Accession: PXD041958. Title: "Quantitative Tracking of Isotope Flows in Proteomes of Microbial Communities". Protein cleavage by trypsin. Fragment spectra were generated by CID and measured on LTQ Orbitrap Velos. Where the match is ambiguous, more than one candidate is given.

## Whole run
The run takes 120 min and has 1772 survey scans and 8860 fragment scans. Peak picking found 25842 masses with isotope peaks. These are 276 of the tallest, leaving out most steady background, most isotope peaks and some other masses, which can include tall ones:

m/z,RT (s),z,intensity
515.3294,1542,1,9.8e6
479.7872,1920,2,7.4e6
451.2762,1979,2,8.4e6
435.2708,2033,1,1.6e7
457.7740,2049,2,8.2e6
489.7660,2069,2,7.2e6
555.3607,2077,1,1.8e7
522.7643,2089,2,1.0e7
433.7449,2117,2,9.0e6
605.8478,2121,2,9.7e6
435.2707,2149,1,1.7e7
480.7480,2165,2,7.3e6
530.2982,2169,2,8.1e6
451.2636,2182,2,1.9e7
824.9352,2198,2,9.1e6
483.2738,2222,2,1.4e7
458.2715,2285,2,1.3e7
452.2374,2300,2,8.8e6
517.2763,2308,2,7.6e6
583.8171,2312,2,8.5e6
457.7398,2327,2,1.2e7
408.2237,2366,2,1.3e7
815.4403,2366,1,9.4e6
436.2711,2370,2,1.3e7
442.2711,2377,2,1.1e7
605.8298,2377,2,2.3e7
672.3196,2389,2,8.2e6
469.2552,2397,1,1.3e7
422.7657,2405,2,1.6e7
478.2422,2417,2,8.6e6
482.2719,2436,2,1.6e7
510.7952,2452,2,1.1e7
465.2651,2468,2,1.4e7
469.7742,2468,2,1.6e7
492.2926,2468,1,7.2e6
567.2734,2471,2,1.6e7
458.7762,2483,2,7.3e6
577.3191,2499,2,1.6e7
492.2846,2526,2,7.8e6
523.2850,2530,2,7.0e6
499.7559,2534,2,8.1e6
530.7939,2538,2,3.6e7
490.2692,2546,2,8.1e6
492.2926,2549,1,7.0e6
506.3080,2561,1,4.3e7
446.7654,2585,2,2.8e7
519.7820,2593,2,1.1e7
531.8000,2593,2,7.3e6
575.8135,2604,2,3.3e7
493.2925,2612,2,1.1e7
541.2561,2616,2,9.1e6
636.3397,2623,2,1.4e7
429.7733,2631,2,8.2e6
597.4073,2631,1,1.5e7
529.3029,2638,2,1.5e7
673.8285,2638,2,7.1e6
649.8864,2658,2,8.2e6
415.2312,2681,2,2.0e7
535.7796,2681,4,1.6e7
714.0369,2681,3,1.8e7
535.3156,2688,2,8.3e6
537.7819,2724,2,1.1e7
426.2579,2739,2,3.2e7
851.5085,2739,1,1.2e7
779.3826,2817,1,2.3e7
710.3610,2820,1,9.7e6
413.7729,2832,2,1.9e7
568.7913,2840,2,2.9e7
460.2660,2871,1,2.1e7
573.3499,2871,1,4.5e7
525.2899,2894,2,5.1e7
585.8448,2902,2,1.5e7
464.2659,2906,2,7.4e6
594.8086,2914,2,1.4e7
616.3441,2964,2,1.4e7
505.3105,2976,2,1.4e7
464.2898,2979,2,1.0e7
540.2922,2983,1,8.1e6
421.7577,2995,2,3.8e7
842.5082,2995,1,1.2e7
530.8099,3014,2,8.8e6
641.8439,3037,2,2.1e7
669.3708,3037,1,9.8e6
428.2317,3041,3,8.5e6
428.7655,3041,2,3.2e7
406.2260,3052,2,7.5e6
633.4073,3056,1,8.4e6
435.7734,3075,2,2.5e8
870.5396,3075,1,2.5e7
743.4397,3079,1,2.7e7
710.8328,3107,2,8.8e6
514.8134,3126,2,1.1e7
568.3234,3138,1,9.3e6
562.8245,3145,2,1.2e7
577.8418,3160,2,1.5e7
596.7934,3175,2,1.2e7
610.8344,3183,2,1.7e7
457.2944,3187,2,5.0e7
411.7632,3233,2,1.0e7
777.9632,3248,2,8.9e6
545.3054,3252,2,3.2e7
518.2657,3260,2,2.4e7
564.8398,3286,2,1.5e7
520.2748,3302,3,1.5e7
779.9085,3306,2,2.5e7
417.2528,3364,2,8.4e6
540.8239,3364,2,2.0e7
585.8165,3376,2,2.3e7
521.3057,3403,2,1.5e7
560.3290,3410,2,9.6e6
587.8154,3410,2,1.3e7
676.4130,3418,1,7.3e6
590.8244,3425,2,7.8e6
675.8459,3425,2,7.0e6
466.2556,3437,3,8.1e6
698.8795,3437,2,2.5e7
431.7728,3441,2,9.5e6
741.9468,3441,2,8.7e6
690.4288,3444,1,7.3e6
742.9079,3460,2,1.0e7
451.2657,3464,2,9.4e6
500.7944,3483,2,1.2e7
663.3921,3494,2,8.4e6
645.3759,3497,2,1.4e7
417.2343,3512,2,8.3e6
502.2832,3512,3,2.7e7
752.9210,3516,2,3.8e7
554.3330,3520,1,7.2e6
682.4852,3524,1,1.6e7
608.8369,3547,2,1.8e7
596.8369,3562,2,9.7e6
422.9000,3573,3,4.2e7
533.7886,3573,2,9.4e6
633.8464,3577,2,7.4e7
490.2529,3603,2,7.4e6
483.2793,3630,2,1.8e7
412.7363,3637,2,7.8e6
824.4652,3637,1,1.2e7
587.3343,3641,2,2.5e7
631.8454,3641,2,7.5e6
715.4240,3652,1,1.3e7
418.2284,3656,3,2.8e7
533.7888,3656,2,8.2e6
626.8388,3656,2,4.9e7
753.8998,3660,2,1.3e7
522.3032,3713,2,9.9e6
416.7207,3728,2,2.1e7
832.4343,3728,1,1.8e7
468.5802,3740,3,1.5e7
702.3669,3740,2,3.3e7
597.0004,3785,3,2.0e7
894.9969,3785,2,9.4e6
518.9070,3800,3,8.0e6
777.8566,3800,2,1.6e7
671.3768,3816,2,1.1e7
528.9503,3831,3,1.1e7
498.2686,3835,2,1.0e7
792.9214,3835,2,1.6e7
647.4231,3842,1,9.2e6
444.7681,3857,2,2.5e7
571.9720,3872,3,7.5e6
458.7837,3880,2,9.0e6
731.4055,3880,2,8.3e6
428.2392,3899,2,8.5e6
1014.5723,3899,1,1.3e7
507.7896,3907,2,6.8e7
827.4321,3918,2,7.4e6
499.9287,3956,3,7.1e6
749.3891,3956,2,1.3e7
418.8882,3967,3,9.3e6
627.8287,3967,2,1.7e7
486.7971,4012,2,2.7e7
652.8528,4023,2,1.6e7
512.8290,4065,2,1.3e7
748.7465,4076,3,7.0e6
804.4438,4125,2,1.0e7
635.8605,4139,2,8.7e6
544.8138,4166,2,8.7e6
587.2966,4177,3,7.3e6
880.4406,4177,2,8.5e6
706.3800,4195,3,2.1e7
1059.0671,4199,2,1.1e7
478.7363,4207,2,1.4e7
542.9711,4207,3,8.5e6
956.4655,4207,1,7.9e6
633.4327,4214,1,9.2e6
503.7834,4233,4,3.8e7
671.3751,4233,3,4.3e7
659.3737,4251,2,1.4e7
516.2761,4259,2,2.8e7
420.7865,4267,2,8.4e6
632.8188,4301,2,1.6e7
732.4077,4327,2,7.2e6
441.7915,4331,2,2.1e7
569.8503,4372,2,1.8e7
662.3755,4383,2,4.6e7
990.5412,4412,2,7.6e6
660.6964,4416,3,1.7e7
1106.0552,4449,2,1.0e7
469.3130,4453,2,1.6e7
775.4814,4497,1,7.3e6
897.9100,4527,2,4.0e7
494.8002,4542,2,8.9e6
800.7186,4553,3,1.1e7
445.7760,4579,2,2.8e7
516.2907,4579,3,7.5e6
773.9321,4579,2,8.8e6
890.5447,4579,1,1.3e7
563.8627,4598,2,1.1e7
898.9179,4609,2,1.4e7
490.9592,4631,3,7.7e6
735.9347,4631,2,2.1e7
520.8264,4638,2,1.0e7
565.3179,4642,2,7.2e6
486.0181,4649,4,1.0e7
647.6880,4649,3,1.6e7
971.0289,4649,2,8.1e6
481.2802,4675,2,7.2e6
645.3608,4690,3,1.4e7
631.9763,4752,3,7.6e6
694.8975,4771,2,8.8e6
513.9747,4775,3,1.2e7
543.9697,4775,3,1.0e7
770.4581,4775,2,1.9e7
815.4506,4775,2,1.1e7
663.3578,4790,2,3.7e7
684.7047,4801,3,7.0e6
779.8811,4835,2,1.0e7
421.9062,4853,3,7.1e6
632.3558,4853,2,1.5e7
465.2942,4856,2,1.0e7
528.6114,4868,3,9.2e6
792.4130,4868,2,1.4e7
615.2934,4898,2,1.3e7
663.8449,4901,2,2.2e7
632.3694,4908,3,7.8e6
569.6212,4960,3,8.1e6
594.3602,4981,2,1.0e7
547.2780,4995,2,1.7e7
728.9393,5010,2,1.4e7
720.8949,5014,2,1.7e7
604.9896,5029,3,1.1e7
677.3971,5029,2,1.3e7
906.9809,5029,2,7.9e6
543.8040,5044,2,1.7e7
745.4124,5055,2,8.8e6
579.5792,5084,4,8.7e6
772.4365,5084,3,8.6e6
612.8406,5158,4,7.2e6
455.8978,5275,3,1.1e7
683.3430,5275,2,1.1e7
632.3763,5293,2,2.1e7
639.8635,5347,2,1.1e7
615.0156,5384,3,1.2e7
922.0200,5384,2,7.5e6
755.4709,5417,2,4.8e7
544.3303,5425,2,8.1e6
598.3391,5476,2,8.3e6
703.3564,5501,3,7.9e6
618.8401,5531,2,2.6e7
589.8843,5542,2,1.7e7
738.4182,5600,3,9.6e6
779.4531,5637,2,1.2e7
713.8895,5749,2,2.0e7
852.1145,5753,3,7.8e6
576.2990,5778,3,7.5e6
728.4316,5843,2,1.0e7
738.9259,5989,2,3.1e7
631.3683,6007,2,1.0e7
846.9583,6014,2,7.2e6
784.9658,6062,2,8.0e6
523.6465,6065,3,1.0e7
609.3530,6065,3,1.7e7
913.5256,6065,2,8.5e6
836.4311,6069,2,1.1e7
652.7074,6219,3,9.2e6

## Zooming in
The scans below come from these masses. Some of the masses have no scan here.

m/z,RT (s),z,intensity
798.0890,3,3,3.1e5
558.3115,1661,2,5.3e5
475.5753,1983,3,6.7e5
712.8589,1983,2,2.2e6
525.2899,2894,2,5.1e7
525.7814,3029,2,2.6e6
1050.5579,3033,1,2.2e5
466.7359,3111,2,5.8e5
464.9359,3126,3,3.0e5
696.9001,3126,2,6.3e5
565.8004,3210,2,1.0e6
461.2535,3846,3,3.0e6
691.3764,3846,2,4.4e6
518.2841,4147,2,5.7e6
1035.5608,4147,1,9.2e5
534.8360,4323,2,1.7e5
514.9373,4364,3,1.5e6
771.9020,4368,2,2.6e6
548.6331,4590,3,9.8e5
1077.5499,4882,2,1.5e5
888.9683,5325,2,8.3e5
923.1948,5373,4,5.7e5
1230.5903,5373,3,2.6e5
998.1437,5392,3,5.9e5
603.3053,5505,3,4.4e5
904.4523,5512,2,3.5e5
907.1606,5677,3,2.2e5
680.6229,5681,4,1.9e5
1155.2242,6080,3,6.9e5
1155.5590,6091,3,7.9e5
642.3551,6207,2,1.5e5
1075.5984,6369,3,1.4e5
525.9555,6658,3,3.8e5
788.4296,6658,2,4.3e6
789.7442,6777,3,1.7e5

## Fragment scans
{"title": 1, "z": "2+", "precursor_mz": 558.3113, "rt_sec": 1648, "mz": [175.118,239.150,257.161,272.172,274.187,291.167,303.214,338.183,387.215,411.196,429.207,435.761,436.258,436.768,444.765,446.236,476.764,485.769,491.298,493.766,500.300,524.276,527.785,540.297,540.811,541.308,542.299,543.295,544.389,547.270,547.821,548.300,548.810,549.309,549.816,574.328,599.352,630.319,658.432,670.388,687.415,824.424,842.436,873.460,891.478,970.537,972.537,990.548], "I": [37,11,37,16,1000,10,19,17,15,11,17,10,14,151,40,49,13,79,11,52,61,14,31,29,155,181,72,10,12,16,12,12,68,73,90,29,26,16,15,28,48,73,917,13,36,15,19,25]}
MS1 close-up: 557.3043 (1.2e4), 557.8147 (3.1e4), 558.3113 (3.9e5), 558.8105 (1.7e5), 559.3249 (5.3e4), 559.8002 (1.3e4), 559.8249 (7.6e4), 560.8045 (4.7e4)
Peaks accounted for: 175.118 (y1 +R), 274.187 (y2 +V), 446.236 (y4 +GD), 574.328 (y5 +K), 687.415 (y6 +L), 436.768 (y8++ +GK), 429.207 (b5), 670.388 (b7 +LK), 842.436 (b9 +GD), 257.161 (y2-NH3), 970.537 (y9-NH3), 485.769 (y9-NH3++), 411.196 (b5-H2O), 824.424 (b9-H2O), 549.309 (precursor-H2O++)
Candidate peptides:
- GADGKLKGDVR	0.99

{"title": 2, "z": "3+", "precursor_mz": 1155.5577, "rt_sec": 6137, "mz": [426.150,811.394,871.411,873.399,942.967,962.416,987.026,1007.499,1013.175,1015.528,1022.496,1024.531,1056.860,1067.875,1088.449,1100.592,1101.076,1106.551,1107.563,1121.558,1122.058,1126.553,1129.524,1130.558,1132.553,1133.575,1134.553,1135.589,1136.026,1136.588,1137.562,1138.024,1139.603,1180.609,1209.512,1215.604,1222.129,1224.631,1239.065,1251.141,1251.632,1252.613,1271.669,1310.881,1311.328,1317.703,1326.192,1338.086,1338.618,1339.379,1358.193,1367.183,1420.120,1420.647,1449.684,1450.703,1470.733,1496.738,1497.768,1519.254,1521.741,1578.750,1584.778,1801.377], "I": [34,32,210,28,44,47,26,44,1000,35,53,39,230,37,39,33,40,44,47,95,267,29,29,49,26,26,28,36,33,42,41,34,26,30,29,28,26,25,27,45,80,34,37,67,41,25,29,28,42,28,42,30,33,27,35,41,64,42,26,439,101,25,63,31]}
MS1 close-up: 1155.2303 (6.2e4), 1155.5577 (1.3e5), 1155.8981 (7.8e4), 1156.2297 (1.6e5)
Peaks accounted for: 871.411 (y7), 942.967 (y17++), 1007.499 (y18++ +E), 1106.551 (y20++ +VV), 1215.604 (y22++ +AF), 1251.141 (y23++ +A), 1470.733 (y27++), 1519.254 (y28++ +P), 1013.175 (y28+++), 1584.778 (y29++ +M), 1056.860 (y29+++), 426.150 (b3 +MYM), 962.416 (b8), 1449.684 (b13), 1251.632 (y23++ 13C)
Candidate peptides:
- MYMPPENVAAFVVEPIQGEGGYIVPPMDFHK with an M+2 precursor	0.90

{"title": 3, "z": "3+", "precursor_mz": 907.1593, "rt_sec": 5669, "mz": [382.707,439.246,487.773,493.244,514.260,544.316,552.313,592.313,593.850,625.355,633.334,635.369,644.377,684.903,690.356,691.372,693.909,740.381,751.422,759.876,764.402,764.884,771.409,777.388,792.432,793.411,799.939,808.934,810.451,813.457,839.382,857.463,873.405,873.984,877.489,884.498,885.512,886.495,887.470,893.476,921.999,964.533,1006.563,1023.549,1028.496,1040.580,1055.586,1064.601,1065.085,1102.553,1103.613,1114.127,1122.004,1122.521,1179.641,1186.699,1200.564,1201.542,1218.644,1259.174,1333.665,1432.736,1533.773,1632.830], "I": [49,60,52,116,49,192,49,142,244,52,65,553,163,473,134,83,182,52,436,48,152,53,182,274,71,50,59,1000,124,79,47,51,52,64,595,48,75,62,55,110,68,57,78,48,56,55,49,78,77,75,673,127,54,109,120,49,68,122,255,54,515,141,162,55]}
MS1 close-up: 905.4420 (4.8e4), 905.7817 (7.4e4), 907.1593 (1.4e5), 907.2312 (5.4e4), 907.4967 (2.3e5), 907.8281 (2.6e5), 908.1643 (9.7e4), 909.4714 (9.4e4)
Peaks accounted for: 493.244 (y5), 592.313 (y6 +V), 691.372 (y7 +V), 792.432 (y8 +T), 893.476 (y9 +T), 1006.563 (y10 +L), 1103.613 (y11 +P), 552.313 (y11++), 1218.644 (y12 +N(+0.98)), 1333.665 (y13 +D), 1432.736 (y14 +V), 1533.773 (y15 +T), 1632.830 (y16 +V), 921.999 (y18++ +PI), 514.260 (b4), 764.402 (b6 +IH), 382.707 (b6++), 877.489 (b7 +L), 439.246 (b7++), 487.773 (b8++ +P), 544.316 (b9++ +I), 1186.699 (b10 +V), 593.850 (b10++), 644.377 (b11++ +T), 693.909 (b12++ +V), 751.422 (b13++ +D), 808.934 (b14++ +N(+0.98)), 857.463 (b15++ +P), 964.533 (b17++ +LT), 1064.601 (b19++ +TV), 1114.127 (b20++ +V), 1179.641 (b21++ +M), 635.369 (b11-H2O++), 684.903 (b12-H2O++), 799.939 (b14-H2O++), 1055.586 (b19-H2O++), 625.355 (PIVTVD internal)
Candidate peptides:
- IRDEIHLPIVTVDN(+0.98)PLTTVVMGTGK	0.99

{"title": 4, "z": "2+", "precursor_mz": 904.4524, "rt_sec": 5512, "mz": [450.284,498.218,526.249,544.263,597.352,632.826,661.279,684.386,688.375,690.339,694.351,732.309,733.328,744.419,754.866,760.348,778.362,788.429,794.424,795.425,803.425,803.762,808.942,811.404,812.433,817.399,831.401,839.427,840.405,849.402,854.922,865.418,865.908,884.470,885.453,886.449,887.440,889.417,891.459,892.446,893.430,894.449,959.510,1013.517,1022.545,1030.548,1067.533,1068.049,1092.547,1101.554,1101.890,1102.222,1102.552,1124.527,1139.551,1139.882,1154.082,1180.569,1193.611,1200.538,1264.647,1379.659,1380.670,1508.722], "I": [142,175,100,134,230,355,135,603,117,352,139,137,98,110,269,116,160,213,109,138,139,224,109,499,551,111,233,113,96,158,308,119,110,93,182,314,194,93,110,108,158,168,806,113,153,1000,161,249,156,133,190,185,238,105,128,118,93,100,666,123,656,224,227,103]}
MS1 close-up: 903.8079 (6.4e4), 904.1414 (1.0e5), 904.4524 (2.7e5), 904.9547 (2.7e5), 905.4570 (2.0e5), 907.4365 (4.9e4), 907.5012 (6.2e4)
Peaks accounted for: 450.284 (y3 +FRK), 597.352 (y4 +F), 684.386 (y5 +S), 812.433 (y6 +Q), 959.510 (y7 +F), 1030.548 (y8 +A), 1193.611 (y9 +Y), 1264.647 (y10 +A), 632.826 (y10++), 690.339 (y11++ +D), 1508.722 (y12 +E), 754.866 (y12++), 811.404 (y13++ +L), 854.922 (y14++ +S), 544.263 (b5), 778.362 (b7 +AY), 849.402 (b8 +A), 1124.527 (b10 +FQ), 831.401 (b14++), 794.424 (y6-H2O), 1013.517 (y8-NH3), 526.249 (b5-H2O), 760.348 (b7-H2O)
Candidate peptides:
- VSLEDAYAFQSFFRK	0.99

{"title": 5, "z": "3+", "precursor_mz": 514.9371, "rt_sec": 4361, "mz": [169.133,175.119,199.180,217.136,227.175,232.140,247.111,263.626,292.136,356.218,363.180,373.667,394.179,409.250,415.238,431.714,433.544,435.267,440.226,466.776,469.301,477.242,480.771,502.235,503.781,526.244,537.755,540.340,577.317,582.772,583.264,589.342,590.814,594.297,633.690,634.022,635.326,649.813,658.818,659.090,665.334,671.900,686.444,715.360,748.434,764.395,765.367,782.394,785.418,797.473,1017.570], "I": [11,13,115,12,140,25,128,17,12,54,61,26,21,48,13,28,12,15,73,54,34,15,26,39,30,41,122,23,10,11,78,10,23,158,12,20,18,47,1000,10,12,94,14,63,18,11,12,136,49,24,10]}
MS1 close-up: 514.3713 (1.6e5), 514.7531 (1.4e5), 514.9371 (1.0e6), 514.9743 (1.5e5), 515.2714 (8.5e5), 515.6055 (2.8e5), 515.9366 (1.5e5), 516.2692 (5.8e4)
Peaks accounted for: 175.119 (y1 +R), 232.140 (y2 +G), 363.180 (y3 +M), 526.244 (y4 +Y), 263.626 (y4++), 583.264 (y5 +G), 292.136 (y5++), 373.667 (y6++ +Y), 502.235 (y8++ +KE), 537.755 (y9++ +A), 594.297 (y10++ +L), 658.818 (y11++ +E), 715.360 (y12++ +L), 477.242 (y12+++), 227.175 (b2 +LL), 356.218 (b3 +E), 469.301 (b4 +L), 540.340 (b5 +A), 797.473 (b7 +KE), 480.771 (b8++ +Y), 1017.570 (b9 +G), 590.814 (b10++ +Y), 649.813 (y11-H2O++), 199.180 (a2)
Candidate peptides:
- LLELAKEYGYMGR	0.99

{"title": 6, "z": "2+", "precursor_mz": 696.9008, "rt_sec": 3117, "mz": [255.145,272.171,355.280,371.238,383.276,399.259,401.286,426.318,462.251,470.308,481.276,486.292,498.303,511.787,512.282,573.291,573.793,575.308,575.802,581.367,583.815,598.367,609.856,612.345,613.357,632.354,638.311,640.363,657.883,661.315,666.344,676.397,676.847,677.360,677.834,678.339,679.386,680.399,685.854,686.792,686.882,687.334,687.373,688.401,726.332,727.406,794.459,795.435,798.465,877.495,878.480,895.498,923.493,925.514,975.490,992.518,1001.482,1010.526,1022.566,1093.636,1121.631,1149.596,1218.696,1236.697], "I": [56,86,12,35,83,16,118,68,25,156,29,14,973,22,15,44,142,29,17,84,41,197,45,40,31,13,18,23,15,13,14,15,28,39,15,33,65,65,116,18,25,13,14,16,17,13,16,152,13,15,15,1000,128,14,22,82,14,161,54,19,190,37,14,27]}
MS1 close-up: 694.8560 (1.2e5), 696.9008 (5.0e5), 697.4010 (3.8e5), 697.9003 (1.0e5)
Peaks accounted for: 272.171 (y2 +PR), 371.238 (y3 +V), 470.308 (y4 +V), 598.367 (y5 +Q), 727.406 (y6 +Q(+0.98)), 895.498 (y8 +PA), 1010.526 (y9 +D), 583.815 (y10++ +R), 640.363 (y11++ +I), 383.276 (b3 +IIR), 498.303 (b4 +D), 795.435 (b7 +PAQ(+0.98)), 923.493 (b8 +Q), 462.251 (b8++), 1022.566 (b9 +V), 511.787 (b9++), 1121.631 (b10 +V), 255.145 (y2-NH3), 878.480 (y8-NH3), 992.518 (y9-H2O), 1149.596 (y10-NH3), 575.308 (y10-NH3++), 481.276 (b4-NH3), 355.280 (a3), 1093.636 (a10)
Candidate peptides:
- IIRDPAQ(+0.98)QVVPR	0.98

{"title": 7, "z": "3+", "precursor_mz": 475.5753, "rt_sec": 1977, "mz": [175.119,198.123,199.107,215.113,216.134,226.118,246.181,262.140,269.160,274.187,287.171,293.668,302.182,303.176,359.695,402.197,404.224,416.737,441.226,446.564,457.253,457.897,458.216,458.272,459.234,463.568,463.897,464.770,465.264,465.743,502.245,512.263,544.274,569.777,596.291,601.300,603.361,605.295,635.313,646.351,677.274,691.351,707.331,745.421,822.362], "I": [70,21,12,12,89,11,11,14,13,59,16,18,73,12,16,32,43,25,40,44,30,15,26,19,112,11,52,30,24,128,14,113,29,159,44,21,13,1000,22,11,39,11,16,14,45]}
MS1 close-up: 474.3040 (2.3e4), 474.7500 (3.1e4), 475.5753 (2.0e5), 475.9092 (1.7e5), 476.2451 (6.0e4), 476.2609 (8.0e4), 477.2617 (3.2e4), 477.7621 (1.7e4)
Peaks accounted for: 175.119 (y1 +R), 303.176 (y2 +Q), 404.224 (y3 +T), 603.361 (y5 +KA), 302.182 (y5++), 359.695 (y6++ +D), 441.226 (y7++ +Y), 512.263 (y9++ +AA), 569.777 (y10++ +D), 605.295 (y11++ +A), 446.564 (y12+++ +K), 216.134 (b2 +SK), 287.171 (b3 +A), 402.197 (b4 +D), 544.274 (b6 +AA), 707.331 (b7 +Y), 822.362 (b8 +D), 457.253 (y4-H2O), 293.668 (y5-NH3++), 596.291 (y11-H2O++), 198.123 (b2-H2O), 199.107 (b2-NH3), 269.160 (b3-H2O), 502.245 (b10-H2O++)
Candidate peptides:
- SKADAAYDKATQR	0.99

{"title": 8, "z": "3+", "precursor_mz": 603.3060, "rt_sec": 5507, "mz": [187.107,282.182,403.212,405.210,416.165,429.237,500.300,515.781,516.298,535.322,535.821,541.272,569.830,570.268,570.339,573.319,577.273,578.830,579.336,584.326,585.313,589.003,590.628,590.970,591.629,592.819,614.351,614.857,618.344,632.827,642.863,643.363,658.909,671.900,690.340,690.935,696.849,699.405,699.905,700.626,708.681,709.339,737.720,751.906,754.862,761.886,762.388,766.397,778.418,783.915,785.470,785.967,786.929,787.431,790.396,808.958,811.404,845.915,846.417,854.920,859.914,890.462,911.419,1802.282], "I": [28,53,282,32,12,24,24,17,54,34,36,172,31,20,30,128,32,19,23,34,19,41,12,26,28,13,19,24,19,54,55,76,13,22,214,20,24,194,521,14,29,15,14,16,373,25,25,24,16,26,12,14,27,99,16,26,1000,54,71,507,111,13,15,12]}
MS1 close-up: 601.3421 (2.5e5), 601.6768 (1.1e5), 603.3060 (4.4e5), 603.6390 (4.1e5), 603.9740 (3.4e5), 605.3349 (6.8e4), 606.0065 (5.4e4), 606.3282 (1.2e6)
Same neutral mass as scan 4, at another charge and at about the same time. Shared peaks include that scan's y10++, y11++, y12++, y13++ and y14++.
Peaks accounted for: 515.781 (y8++), 632.827 (y10++ +AY), 690.340 (y11++ +D), 754.862 (y12++ +E), 811.404 (y13++ +L), 541.272 (y13+++), 854.920 (y14++ +S), 187.107 (b2 +VS), 429.237 (b4 +LE), 579.336 (y4-H2O), 845.915 (y14-H2O++), 282.182 (b3-H2O), 846.417 (y14-H2O++ 13C)
Candidate peptides:
- VSLEDAYAFQSFFRK	0.90

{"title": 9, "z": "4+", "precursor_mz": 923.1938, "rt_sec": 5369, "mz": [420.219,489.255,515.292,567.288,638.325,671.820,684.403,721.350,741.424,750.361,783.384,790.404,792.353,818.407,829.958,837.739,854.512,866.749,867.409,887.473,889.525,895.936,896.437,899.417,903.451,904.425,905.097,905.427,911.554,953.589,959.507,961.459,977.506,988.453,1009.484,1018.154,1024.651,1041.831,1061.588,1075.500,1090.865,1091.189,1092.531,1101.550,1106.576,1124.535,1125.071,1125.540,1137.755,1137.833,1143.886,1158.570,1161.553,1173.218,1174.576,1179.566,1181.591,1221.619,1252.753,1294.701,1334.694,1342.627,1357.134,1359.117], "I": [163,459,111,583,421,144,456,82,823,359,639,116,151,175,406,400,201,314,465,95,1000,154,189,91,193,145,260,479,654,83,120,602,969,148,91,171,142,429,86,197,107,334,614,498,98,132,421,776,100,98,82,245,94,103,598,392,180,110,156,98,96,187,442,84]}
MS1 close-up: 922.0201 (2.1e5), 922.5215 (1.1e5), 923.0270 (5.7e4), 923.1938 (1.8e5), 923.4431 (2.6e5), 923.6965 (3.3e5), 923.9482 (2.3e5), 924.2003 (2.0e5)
Peaks accounted for: 420.219 (y4), 567.288 (y5 +F), 638.325 (y6 +A), 1092.531 (y10), 1179.566 (y11 +S), 1342.627 (y12 +Y), 671.820 (y12++), 721.350 (y13++ +V), 895.936 (b17++), 961.459 (b18++ +M), 1075.500 (b20++ +PM), 750.361 (b21+++ +V), 1174.576 (b22++ +V), 783.384 (b22+++), 837.739 (b23+++ +Y), 866.749 (b24+++ +S), 1357.134 (b25++ +D), 905.097 (b25+++), 1018.154 (b28+++ +PEI), 1041.831 (b29+++ +A), 1124.535 (b31+++ +FT), 1161.553 (y11-H2O), 959.507 (b10-H2O), 896.437 (b17++ 13C), 905.427 (b25+++ 13C)
Candidate peptides:
- VAAHNIAGDKTTVDYYAMPMVVYSDPEIAFTGSR	0.90

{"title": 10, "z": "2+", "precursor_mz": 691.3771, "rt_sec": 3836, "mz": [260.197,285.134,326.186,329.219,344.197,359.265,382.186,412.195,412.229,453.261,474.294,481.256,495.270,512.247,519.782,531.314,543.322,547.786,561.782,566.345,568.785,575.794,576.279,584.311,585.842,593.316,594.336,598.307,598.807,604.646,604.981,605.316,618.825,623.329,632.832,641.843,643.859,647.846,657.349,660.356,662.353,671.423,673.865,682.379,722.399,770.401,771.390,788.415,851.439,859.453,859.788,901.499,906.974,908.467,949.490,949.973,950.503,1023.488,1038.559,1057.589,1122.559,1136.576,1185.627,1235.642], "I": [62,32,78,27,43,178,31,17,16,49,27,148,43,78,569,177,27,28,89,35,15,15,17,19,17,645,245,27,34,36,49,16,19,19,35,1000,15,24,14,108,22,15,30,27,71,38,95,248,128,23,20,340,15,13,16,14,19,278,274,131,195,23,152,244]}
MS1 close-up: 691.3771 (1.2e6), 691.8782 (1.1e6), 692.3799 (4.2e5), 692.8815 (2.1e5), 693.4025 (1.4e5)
Peaks accounted for: 260.197 (y2 +IK), 359.265 (y3 +V), 474.294 (y4 +D), 531.314 (y5 +G), 660.356 (y6 +E), 788.415 (y7 +Q), 901.499 (y8 +L), 1038.559 (y9 +H), 519.782 (y9++), 1185.627 (y10 +F), 593.316 (y10++), 641.843 (y11++ +P), 344.197 (b3 +VPF), 481.256 (b4 +H), 594.336 (b5 +L), 722.399 (b6 +Q), 851.439 (b7 +E), 908.467 (b8 +G), 1023.488 (b9 +D), 512.247 (b9++), 1122.559 (b10 +V), 561.782 (b10++), 1235.642 (b11 +I), 770.401 (y7-H2O), 771.390 (y7-NH3), 584.311 (y10-H2O++), 632.832 (y11-H2O++), 326.186 (b3-H2O), 453.261 (a4), 566.345 (a5), 682.379 (precursor-H2O++), 285.134 (FH internal), 382.186 (PFH internal), 495.270 (PFHL internal), 623.329 (PFHLQ internal)
Candidate peptides:
- VPFHLQEGDVIK	0.99

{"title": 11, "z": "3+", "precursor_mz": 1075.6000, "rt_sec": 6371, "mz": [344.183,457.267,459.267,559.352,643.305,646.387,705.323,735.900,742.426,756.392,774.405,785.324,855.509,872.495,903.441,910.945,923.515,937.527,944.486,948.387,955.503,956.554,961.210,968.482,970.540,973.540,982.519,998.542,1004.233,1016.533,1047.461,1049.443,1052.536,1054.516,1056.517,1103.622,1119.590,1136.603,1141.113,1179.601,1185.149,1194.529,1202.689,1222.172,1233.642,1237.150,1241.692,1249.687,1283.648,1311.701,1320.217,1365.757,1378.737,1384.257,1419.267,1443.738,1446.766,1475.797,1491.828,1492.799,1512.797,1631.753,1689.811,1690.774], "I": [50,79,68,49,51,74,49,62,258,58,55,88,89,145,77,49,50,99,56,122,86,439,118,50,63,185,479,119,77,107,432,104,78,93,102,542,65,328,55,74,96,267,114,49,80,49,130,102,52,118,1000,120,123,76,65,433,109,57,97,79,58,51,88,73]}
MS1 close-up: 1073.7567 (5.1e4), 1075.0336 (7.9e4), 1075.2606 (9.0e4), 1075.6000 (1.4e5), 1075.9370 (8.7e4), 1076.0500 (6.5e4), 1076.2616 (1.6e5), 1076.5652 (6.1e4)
Peaks accounted for: 742.426 (y6), 855.509 (y7 +I), 970.540 (y8 +D), 735.900 (y13++), 1222.172 (y23++), 1320.217 (y25++ +PV), 1384.257 (y26++ +K), 344.183 (b3 +TIQ(+0.98)), 457.267 (b4 +L), 1185.149 (b23++), 1241.692 (b24++ +I), 1311.701 (y25-NH3++)
Candidate peptides:
- TIQ(+0.98)LKPVGTVLSVLSTDEGSVKDIPAWIQK with an M+1 precursor	0.70

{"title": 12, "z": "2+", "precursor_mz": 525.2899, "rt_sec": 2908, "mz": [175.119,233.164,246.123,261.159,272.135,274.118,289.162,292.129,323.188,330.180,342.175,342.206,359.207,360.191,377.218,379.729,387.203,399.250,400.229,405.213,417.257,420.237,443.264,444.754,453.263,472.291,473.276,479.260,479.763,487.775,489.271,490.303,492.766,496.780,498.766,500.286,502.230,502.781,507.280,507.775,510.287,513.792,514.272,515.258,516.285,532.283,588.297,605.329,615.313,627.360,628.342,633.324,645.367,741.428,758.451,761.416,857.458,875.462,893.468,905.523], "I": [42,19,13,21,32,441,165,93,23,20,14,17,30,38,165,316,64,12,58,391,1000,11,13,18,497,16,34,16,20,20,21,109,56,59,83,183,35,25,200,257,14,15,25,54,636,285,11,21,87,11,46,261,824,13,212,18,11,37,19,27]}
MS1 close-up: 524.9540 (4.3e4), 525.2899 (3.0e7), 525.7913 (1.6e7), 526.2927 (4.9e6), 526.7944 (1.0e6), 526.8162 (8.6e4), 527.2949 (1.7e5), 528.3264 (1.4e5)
Peaks accounted for: 175.119 (y1 +R), 289.162 (y2 +N), 417.257 (y3 +K), 532.283 (y4 +D), 645.367 (y5 +I), 323.188 (y5++), 758.451 (y6 +L), 379.729 (y6++), 905.523 (y7 +F), 453.263 (y7++), 496.780 (y8++ +S), 292.129 (b3 +GSF), 405.213 (b4 +L), 633.324 (b6 +ID), 761.416 (b7 +K), 875.462 (b8 +N), 272.135 (y2-NH3), 400.229 (y3-NH3), 514.272 (y4-H2O), 515.258 (y4-NH3), 627.360 (y5-H2O), 628.342 (y5-NH3), 741.428 (y6-NH3), 444.754 (y7-NH3++), 487.775 (y8-H2O++), 274.118 (b3-H2O), 387.203 (b4-H2O), 500.286 (b5-H2O), 615.313 (b6-H2O), 857.458 (b8-H2O), 377.218 (a4), 605.329 (a6), 516.285 (precursor-H2O++), 233.164 (FL-CO internal), 261.159 (FL internal), 489.271 (FLID internal)
Candidate peptides:
- GSFLIDKNR	0.99

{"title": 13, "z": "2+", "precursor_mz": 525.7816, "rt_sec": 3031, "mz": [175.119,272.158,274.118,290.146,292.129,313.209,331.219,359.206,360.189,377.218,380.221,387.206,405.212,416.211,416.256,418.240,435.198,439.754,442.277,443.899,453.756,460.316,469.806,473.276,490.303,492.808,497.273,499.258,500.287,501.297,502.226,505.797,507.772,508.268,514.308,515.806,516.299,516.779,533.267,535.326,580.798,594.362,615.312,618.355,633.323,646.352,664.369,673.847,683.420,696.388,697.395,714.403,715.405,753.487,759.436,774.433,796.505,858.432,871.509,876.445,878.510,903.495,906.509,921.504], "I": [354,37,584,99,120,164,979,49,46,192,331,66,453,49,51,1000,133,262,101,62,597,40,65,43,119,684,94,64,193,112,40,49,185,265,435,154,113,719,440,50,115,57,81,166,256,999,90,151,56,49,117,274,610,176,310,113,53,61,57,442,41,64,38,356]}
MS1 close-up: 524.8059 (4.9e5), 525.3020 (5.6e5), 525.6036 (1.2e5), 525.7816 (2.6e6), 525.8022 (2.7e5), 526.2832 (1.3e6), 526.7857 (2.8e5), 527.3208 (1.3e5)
Compared with scan 12, this peptide measures about 0.98 Da heavier. The peaks in common include that scan's b3, b4, b6 and y1. Moved by the same mass: that scan's b8 to 876.445, y2 to 290.146, y3 to 418.240, y4 to 533.267, y5 to 646.352.
Peaks accounted for: 175.119 (y1 +R), 290.146 (y2 +N(+0.98)), 418.240 (y3 +K), 533.267 (y4 +D), 646.352 (y5 +I), 759.436 (y6 +L), 380.221 (y6++), 906.509 (y7 +F), 453.756 (y7++), 497.273 (y8++ +S), 292.129 (b3 +GSF), 405.212 (b4 +L), 633.323 (b6 +ID), 876.445 (b8 +KN(+0.98)), 274.118 (b3-H2O), 387.206 (b4-H2O), 500.287 (b5-H2O), 615.312 (b6-H2O), 858.432 (b8-H2O), 377.218 (a4), 516.779 (precursor-H2O++)
Candidate peptides:
- GSFLIDKN(+0.98)R	0.99

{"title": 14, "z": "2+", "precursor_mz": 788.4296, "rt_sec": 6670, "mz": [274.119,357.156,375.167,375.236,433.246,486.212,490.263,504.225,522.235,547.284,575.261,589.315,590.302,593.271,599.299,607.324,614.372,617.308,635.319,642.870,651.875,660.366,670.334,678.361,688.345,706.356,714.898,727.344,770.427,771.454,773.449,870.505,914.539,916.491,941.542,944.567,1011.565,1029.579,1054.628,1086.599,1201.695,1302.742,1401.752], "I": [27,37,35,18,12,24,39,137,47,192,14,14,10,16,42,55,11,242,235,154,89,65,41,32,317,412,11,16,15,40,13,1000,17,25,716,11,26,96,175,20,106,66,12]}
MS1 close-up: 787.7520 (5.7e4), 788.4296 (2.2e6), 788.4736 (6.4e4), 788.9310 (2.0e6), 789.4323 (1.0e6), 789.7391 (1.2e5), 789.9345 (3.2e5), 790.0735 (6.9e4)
Peaks accounted for: 375.236 (y3 +LSR), 490.263 (y4 +D), 547.284 (y5 +G), 660.366 (y6 +L), 773.449 (y7 +L), 870.505 (y8 +P), 941.542 (y9 +A), 1054.628 (y10 +I), 1201.695 (y11 +F), 1302.742 (y12 +T), 651.875 (y12++), 274.119 (b2 +SW), 375.167 (b3 +T), 522.235 (b4 +F), 635.319 (b5 +I), 706.356 (b6 +A), 916.491 (b8 +PL), 1029.579 (b9 +L), 1086.599 (b10 +G), 1401.752 (b13 +DLS), 642.870 (y12-H2O++), 357.156 (b3-H2O), 504.225 (b4-H2O), 617.308 (b5-H2O), 688.345 (b6-H2O), 1011.565 (b9-H2O), 607.324 (a5), 678.361 (a6), 433.246 (TFIA internal)
Candidate peptides:
- SWTFIAPLLGDLSR	0.99

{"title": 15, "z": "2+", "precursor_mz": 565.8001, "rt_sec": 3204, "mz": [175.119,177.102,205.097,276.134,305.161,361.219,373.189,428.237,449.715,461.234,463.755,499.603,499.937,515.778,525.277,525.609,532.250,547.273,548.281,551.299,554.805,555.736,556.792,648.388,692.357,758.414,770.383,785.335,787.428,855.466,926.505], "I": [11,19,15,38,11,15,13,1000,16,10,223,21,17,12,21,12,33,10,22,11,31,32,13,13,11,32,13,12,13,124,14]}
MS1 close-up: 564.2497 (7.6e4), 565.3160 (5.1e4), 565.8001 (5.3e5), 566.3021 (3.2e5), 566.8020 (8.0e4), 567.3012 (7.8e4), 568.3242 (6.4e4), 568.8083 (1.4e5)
Peaks accounted for: 175.119 (y1 +R), 361.219 (y3 +SV), 758.414 (y8), 855.466 (y9 +P), 428.237 (y9++), 926.505 (y10 +A), 463.755 (y10++), 205.097 (b2 +GF), 276.134 (b3 +A), 373.189 (b4 +P), 770.383 (b9), 177.102 (a2), 556.792 (precursor-H2O++)
Candidate peptides:
- GFAPPSGGVSVR	0.90

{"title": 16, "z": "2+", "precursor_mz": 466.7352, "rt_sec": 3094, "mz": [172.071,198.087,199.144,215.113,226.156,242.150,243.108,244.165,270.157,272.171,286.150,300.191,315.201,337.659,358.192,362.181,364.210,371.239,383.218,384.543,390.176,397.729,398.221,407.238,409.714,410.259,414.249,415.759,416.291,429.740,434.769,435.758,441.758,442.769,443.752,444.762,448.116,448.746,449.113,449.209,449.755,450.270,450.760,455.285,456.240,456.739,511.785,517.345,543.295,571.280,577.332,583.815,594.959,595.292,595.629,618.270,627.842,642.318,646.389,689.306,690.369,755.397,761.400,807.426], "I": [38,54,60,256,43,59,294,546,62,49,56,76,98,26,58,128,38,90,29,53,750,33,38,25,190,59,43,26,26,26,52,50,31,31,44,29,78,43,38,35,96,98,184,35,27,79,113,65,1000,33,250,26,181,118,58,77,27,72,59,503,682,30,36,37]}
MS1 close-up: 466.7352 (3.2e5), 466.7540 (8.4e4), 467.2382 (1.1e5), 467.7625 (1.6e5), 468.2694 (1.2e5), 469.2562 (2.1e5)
Peaks accounted for: 244.165 (y2 +PK), 315.201 (y3 +A), 543.295 (y5 +PM), 690.369 (y6 +F), 761.400 (y7 +A), 409.714 (y8++ +G), 172.071 (b3 +GGG), 243.108 (b4 +A), 390.176 (b5 +F), 618.270 (b7 +PM), 689.306 (b8 +A), 226.156 (y2-H2O), 215.113 (a4), 362.181 (a5)
Candidate peptides:
- GGGAFPMAPK	0.99

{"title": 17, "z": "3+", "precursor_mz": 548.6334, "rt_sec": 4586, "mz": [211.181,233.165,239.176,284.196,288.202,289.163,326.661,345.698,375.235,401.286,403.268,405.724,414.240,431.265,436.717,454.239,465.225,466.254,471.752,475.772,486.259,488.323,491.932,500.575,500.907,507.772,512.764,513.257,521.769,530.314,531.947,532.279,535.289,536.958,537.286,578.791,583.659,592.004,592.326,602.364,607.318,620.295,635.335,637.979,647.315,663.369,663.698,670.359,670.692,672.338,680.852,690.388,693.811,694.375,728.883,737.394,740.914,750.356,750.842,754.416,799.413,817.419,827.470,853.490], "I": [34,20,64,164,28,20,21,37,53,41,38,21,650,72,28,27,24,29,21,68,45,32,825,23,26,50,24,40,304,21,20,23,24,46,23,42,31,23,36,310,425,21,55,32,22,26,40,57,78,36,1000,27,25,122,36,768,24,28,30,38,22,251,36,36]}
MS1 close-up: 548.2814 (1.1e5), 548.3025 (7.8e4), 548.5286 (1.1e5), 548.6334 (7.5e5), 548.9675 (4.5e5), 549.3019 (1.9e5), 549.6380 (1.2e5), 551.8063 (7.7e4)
Peaks accounted for: 288.202 (y2 +LR), 375.235 (y3 +S), 488.323 (y4 +L), 602.364 (y6 +GG), 827.470 (y8 +PQ), 414.240 (y8++), 471.752 (y9++ +D), 607.318 (y11++ +DR), 680.852 (y12++ +F), 454.239 (y12+++), 737.394 (y13++ +L), 491.932 (y13+++), 284.196 (b3 +GIL), 431.265 (b4 +F), 817.419 (b7 +DRD), 521.769 (b9++ +PQ), 578.791 (b11++ +GG), 635.335 (b12++ +L), 405.724 (y8-NH3++), 672.338 (y12-NH3++), 728.883 (y13-NH3++), 799.413 (b7-H2O), 512.764 (b9-H2O++), 513.257 (b9-NH3++), 403.268 (a4)
Candidate peptides:
- GILFDRDPQGGLSLR	0.99

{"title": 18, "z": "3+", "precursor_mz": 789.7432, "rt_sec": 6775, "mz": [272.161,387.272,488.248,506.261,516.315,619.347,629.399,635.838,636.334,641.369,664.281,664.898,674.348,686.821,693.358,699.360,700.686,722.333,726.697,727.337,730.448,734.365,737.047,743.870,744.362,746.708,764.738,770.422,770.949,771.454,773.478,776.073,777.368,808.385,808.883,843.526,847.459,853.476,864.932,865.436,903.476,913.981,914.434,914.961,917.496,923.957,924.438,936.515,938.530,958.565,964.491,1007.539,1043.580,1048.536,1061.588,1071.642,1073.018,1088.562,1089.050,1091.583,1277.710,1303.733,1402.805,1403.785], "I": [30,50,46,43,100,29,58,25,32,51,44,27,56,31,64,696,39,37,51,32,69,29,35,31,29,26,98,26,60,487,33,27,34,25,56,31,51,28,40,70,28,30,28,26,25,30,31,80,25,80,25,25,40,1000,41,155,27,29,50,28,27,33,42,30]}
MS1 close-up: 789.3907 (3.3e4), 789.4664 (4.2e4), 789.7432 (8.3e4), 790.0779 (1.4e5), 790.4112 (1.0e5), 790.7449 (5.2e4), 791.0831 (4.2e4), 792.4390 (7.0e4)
Peaks accounted for: 664.281 (y6), 777.368 (y7 +I), 924.438 (y8 +F), 865.436 (y15++), 913.981 (y16++ +P), 964.491 (y17++ +T), 1048.536 (y19++ +PA), 699.360 (y19+++), 737.047 (y20+++ +I), 272.161 (b3 +TGI), 1088.562 (b11)
Candidate peptides:
- TGIPATPEIAHLLEFIESSERG	0.85

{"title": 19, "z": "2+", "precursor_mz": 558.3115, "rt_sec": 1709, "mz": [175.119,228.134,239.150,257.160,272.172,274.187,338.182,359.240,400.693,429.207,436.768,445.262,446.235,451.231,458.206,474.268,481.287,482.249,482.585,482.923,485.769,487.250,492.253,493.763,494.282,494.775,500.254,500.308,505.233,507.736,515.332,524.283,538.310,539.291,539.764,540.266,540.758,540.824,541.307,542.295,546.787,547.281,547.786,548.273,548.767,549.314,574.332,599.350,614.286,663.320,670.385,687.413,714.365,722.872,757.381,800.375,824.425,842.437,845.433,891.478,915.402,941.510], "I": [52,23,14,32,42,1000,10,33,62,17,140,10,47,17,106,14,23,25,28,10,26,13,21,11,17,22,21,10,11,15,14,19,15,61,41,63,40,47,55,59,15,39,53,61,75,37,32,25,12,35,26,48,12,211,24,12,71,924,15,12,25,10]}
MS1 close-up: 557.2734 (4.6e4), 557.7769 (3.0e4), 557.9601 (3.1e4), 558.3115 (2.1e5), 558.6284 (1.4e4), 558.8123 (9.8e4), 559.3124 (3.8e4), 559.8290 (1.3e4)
The same precursor as scan 1. Recurring here: that scan's b7, b9, y1, y2, y4, y5, y6 and y8++.
Peaks accounted for: 175.119 (y1 +R), 274.187 (y2 +V), 446.235 (y4 +GD), 574.332 (y5 +K), 687.413 (y6 +L), 436.768 (y8++ +GK), 494.282 (y9++ +D), 429.207 (b5), 542.295 (b6 +L), 670.385 (b7 +K), 842.437 (b9 +GD), 941.510 (b10 +V), 257.160 (y2-NH3), 485.769 (y9-NH3++), 524.283 (b6-H2O), 824.425 (b9-H2O)
Candidate peptides:
- GADGKLKGDVR	0.99

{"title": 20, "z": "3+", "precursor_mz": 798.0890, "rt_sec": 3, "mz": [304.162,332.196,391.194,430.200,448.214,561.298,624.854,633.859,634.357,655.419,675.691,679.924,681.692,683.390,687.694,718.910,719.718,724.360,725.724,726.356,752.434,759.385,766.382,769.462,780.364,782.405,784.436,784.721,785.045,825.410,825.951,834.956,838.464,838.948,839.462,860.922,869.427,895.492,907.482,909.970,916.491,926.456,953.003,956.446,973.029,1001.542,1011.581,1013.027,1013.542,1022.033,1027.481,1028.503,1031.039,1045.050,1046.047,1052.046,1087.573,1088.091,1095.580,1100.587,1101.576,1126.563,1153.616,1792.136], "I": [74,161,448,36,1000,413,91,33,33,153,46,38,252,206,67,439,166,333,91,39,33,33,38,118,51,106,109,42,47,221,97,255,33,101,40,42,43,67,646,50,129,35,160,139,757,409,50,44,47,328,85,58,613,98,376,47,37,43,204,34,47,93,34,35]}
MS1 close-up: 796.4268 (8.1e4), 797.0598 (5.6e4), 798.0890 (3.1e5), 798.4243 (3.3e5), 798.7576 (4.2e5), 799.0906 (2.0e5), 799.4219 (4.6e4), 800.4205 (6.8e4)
Peaks accounted for: 304.162 (y2 +ER), 391.194 (y3 +S), 448.214 (y4 +G), 561.298 (y5 +L), 724.360 (y6 +Y), 825.410 (y7 +T), 956.446 (y8 +M), 1027.481 (y9 +A), 1126.563 (y10 +V), 869.427 (y16++), 1031.039 (y19++ +PLL), 687.694 (y19+++), 1087.573 (y20++ +L), 332.196 (b3 +AFL), 655.419 (b6 +PLL), 769.462 (b7 +N), 1153.616 (b11), 430.200 (y4-H2O), 860.922 (y16-NH3++), 1022.033 (y19-H2O++), 752.434 (b7-NH3)
Candidate peptides:
- AFLPLLNPQ(+0.98)ASIVAMTYLGSER	0.95

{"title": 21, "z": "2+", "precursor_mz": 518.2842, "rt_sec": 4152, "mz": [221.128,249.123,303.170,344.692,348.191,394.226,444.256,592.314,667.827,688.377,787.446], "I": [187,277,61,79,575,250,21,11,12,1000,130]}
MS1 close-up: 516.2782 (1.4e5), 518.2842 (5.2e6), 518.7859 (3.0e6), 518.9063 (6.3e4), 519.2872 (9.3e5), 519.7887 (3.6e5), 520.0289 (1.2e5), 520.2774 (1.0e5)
Peaks accounted for: 444.256 (y4), 688.377 (y6 +PF), 344.692 (y6++), 787.446 (y7 +V), 394.226 (y7++), 249.123 (b2 +TF), 348.191 (b3 +V), 592.314 (b5 +PF), 221.128 (a2)
Candidate peptides:
- TFVPFPTAR	0.90

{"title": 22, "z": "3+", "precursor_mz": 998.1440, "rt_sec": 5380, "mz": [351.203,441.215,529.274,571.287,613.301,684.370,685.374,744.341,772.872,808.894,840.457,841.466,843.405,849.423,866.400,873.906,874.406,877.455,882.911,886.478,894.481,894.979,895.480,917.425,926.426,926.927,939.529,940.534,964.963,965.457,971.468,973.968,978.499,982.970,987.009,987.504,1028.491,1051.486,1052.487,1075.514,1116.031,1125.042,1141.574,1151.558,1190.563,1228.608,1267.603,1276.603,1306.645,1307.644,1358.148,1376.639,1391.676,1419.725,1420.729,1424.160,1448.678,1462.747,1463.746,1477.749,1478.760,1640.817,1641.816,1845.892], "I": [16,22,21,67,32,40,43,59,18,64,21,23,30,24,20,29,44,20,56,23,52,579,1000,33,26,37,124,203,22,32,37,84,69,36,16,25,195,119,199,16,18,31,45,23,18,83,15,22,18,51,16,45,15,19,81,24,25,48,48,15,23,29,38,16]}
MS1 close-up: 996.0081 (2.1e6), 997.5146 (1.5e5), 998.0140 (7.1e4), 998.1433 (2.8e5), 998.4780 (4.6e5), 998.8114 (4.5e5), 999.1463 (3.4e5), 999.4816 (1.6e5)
Peaks accounted for: 441.215 (y3 +YMK), 613.301 (y5 +TA), 744.341 (y6 +M), 843.405 (y7 +V), 971.468 (y8 +Q), 1028.491 (y9 +G), 1141.574 (y10 +I), 571.287 (y10++), 1228.608 (y11 +S), 1391.676 (y12 +Y), 1448.678 (y13 +G), 808.894 (y15++ +PA), 866.400 (y16++ +D), 877.455 (b8), 978.499 (b9 +T), 1376.639 (b13), 772.872 (b15++ +PA), 882.911 (b17++ +GY), 926.426 (b18++ +S), 982.970 (b19++ +I), 1075.514 (b21++ +GQ), 1125.042 (b22++ +V), 1190.563 (b23++ +M), 1276.603 (b25++ +TA), 1358.148 (b26++ +Y), 529.274 (b10-H2O++), 873.906 (b17-H2O++), 874.406 (b17-NH3++), 917.425 (b18-H2O++), 973.968 (b19-H2O++), 1116.031 (b22-H2O++), 1267.603 (b25-H2O++), 926.927 (b18++ 13C)
Candidate peptides:
- LSSGYRVNTPADDPAGYSIGQVMTAYMK	0.99

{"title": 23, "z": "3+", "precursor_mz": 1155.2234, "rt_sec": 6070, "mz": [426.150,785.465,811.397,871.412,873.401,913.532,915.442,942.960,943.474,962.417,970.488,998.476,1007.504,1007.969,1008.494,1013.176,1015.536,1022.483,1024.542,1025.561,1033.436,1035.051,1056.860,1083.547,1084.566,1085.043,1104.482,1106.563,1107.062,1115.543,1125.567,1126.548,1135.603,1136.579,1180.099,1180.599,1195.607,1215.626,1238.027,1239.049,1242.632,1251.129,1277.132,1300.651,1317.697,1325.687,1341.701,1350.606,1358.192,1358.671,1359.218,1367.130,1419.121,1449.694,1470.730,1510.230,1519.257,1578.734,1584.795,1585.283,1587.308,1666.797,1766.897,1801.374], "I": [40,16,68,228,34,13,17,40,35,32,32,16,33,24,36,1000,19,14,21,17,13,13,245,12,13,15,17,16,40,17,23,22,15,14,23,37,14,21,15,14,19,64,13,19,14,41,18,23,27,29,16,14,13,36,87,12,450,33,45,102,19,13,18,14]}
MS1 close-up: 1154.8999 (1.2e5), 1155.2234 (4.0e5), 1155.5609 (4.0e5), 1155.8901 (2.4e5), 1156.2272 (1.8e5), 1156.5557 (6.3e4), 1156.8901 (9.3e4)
Peaks accounted for: 871.412 (y7), 970.488 (y8 +V), 1083.547 (y9 +I), 942.960 (y17++), 1007.504 (y18++ +E), 1106.563 (y20++ +VV), 1180.099 (y21++ +F), 1215.626 (y22++ +A), 1251.129 (y23++ +A), 1300.651 (y24++ +V), 1470.730 (y27++ +PEN), 1519.257 (y28++ +P), 1013.176 (y28+++), 1584.795 (y29++ +M), 1056.860 (y29+++), 426.150 (b3 +MYM), 962.417 (b8), 1033.436 (b9 +A), 1104.482 (b10 +A), 1350.606 (b12 +FV), 1449.694 (b13 +V), 1578.734 (b14 +E), 998.476 (y18-H2O++), 1242.632 (y23-NH3++), 1510.230 (y28-H2O++), 1107.062 (y20++ 13C), 1180.599 (y21++ 13C)
Candidate peptides:
- MYMPPENVAAFVVEPIQGEGGYIVPPMDFHK with an M+1 precursor	0.90

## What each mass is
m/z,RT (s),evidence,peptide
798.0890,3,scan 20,AFLPLLNPQ(+0.98)ASIVAMTYLGSER
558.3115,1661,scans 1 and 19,GADGKLKGDVR
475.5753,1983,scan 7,SKADAAYDKATQR
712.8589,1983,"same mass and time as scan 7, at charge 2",SKADAAYDKATQR
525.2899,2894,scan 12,GSFLIDKNR
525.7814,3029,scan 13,GSFLIDKN(+0.98)R
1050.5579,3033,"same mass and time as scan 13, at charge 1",GSFLIDKN(+0.98)R
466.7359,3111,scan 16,GGGAFPMAPK
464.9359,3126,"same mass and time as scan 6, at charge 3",IIRDPAQ(+0.98)QVVPR
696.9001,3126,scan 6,IIRDPAQ(+0.98)QVVPR
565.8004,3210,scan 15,GFAPPSGGVSVR
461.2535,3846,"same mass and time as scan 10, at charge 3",VPFHLQEGDVIK
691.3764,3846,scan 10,VPFHLQEGDVIK
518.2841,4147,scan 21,TFVPFPTAR
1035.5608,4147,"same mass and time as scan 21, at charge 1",TFVPFPTAR
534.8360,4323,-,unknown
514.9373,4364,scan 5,LLELAKEYGYMGR
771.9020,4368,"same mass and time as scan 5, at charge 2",LLELAKEYGYMGR
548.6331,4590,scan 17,GILFDRDPQGGLSLR
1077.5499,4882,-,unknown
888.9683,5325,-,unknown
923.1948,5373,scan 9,VAAHNIAGDKTTVDYYAMPMVVYSDPEIAFTGSR
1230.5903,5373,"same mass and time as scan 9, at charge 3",VAAHNIAGDKTTVDYYAMPMVVYSDPEIAFTGSR
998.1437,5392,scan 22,LSSGYRVNTPADDPAGYSIGQVMTAYMK
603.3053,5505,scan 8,VSLEDAYAFQSFFRK
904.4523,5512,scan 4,VSLEDAYAFQSFFRK
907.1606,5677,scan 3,IRDEIHLPIVTVDN(+0.98)PLTTVVMGTGK
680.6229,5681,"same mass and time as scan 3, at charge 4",IRDEIHLPIVTVDN(+0.98)PLTTVVMGTGK
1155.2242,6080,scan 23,MYMPPENVAAFVVEPIQGEGGYIVPPMDFHK with an M+1 precursor
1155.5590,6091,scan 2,MYMPPENVAAFVVEPIQGEGGYIVPPMDFHK with an M+2 precursor
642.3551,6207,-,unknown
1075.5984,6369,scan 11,TIQ(+0.98)LKPVGTVLSVLSTDEGSVKDIPAWIQK with an M+1 precursor (uncertain)
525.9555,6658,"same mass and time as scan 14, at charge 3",SWTFIAPLLGDLSR
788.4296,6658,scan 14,SWTFIAPLLGDLSR
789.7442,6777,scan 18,TGIPATPEIAHLLEFIESSERG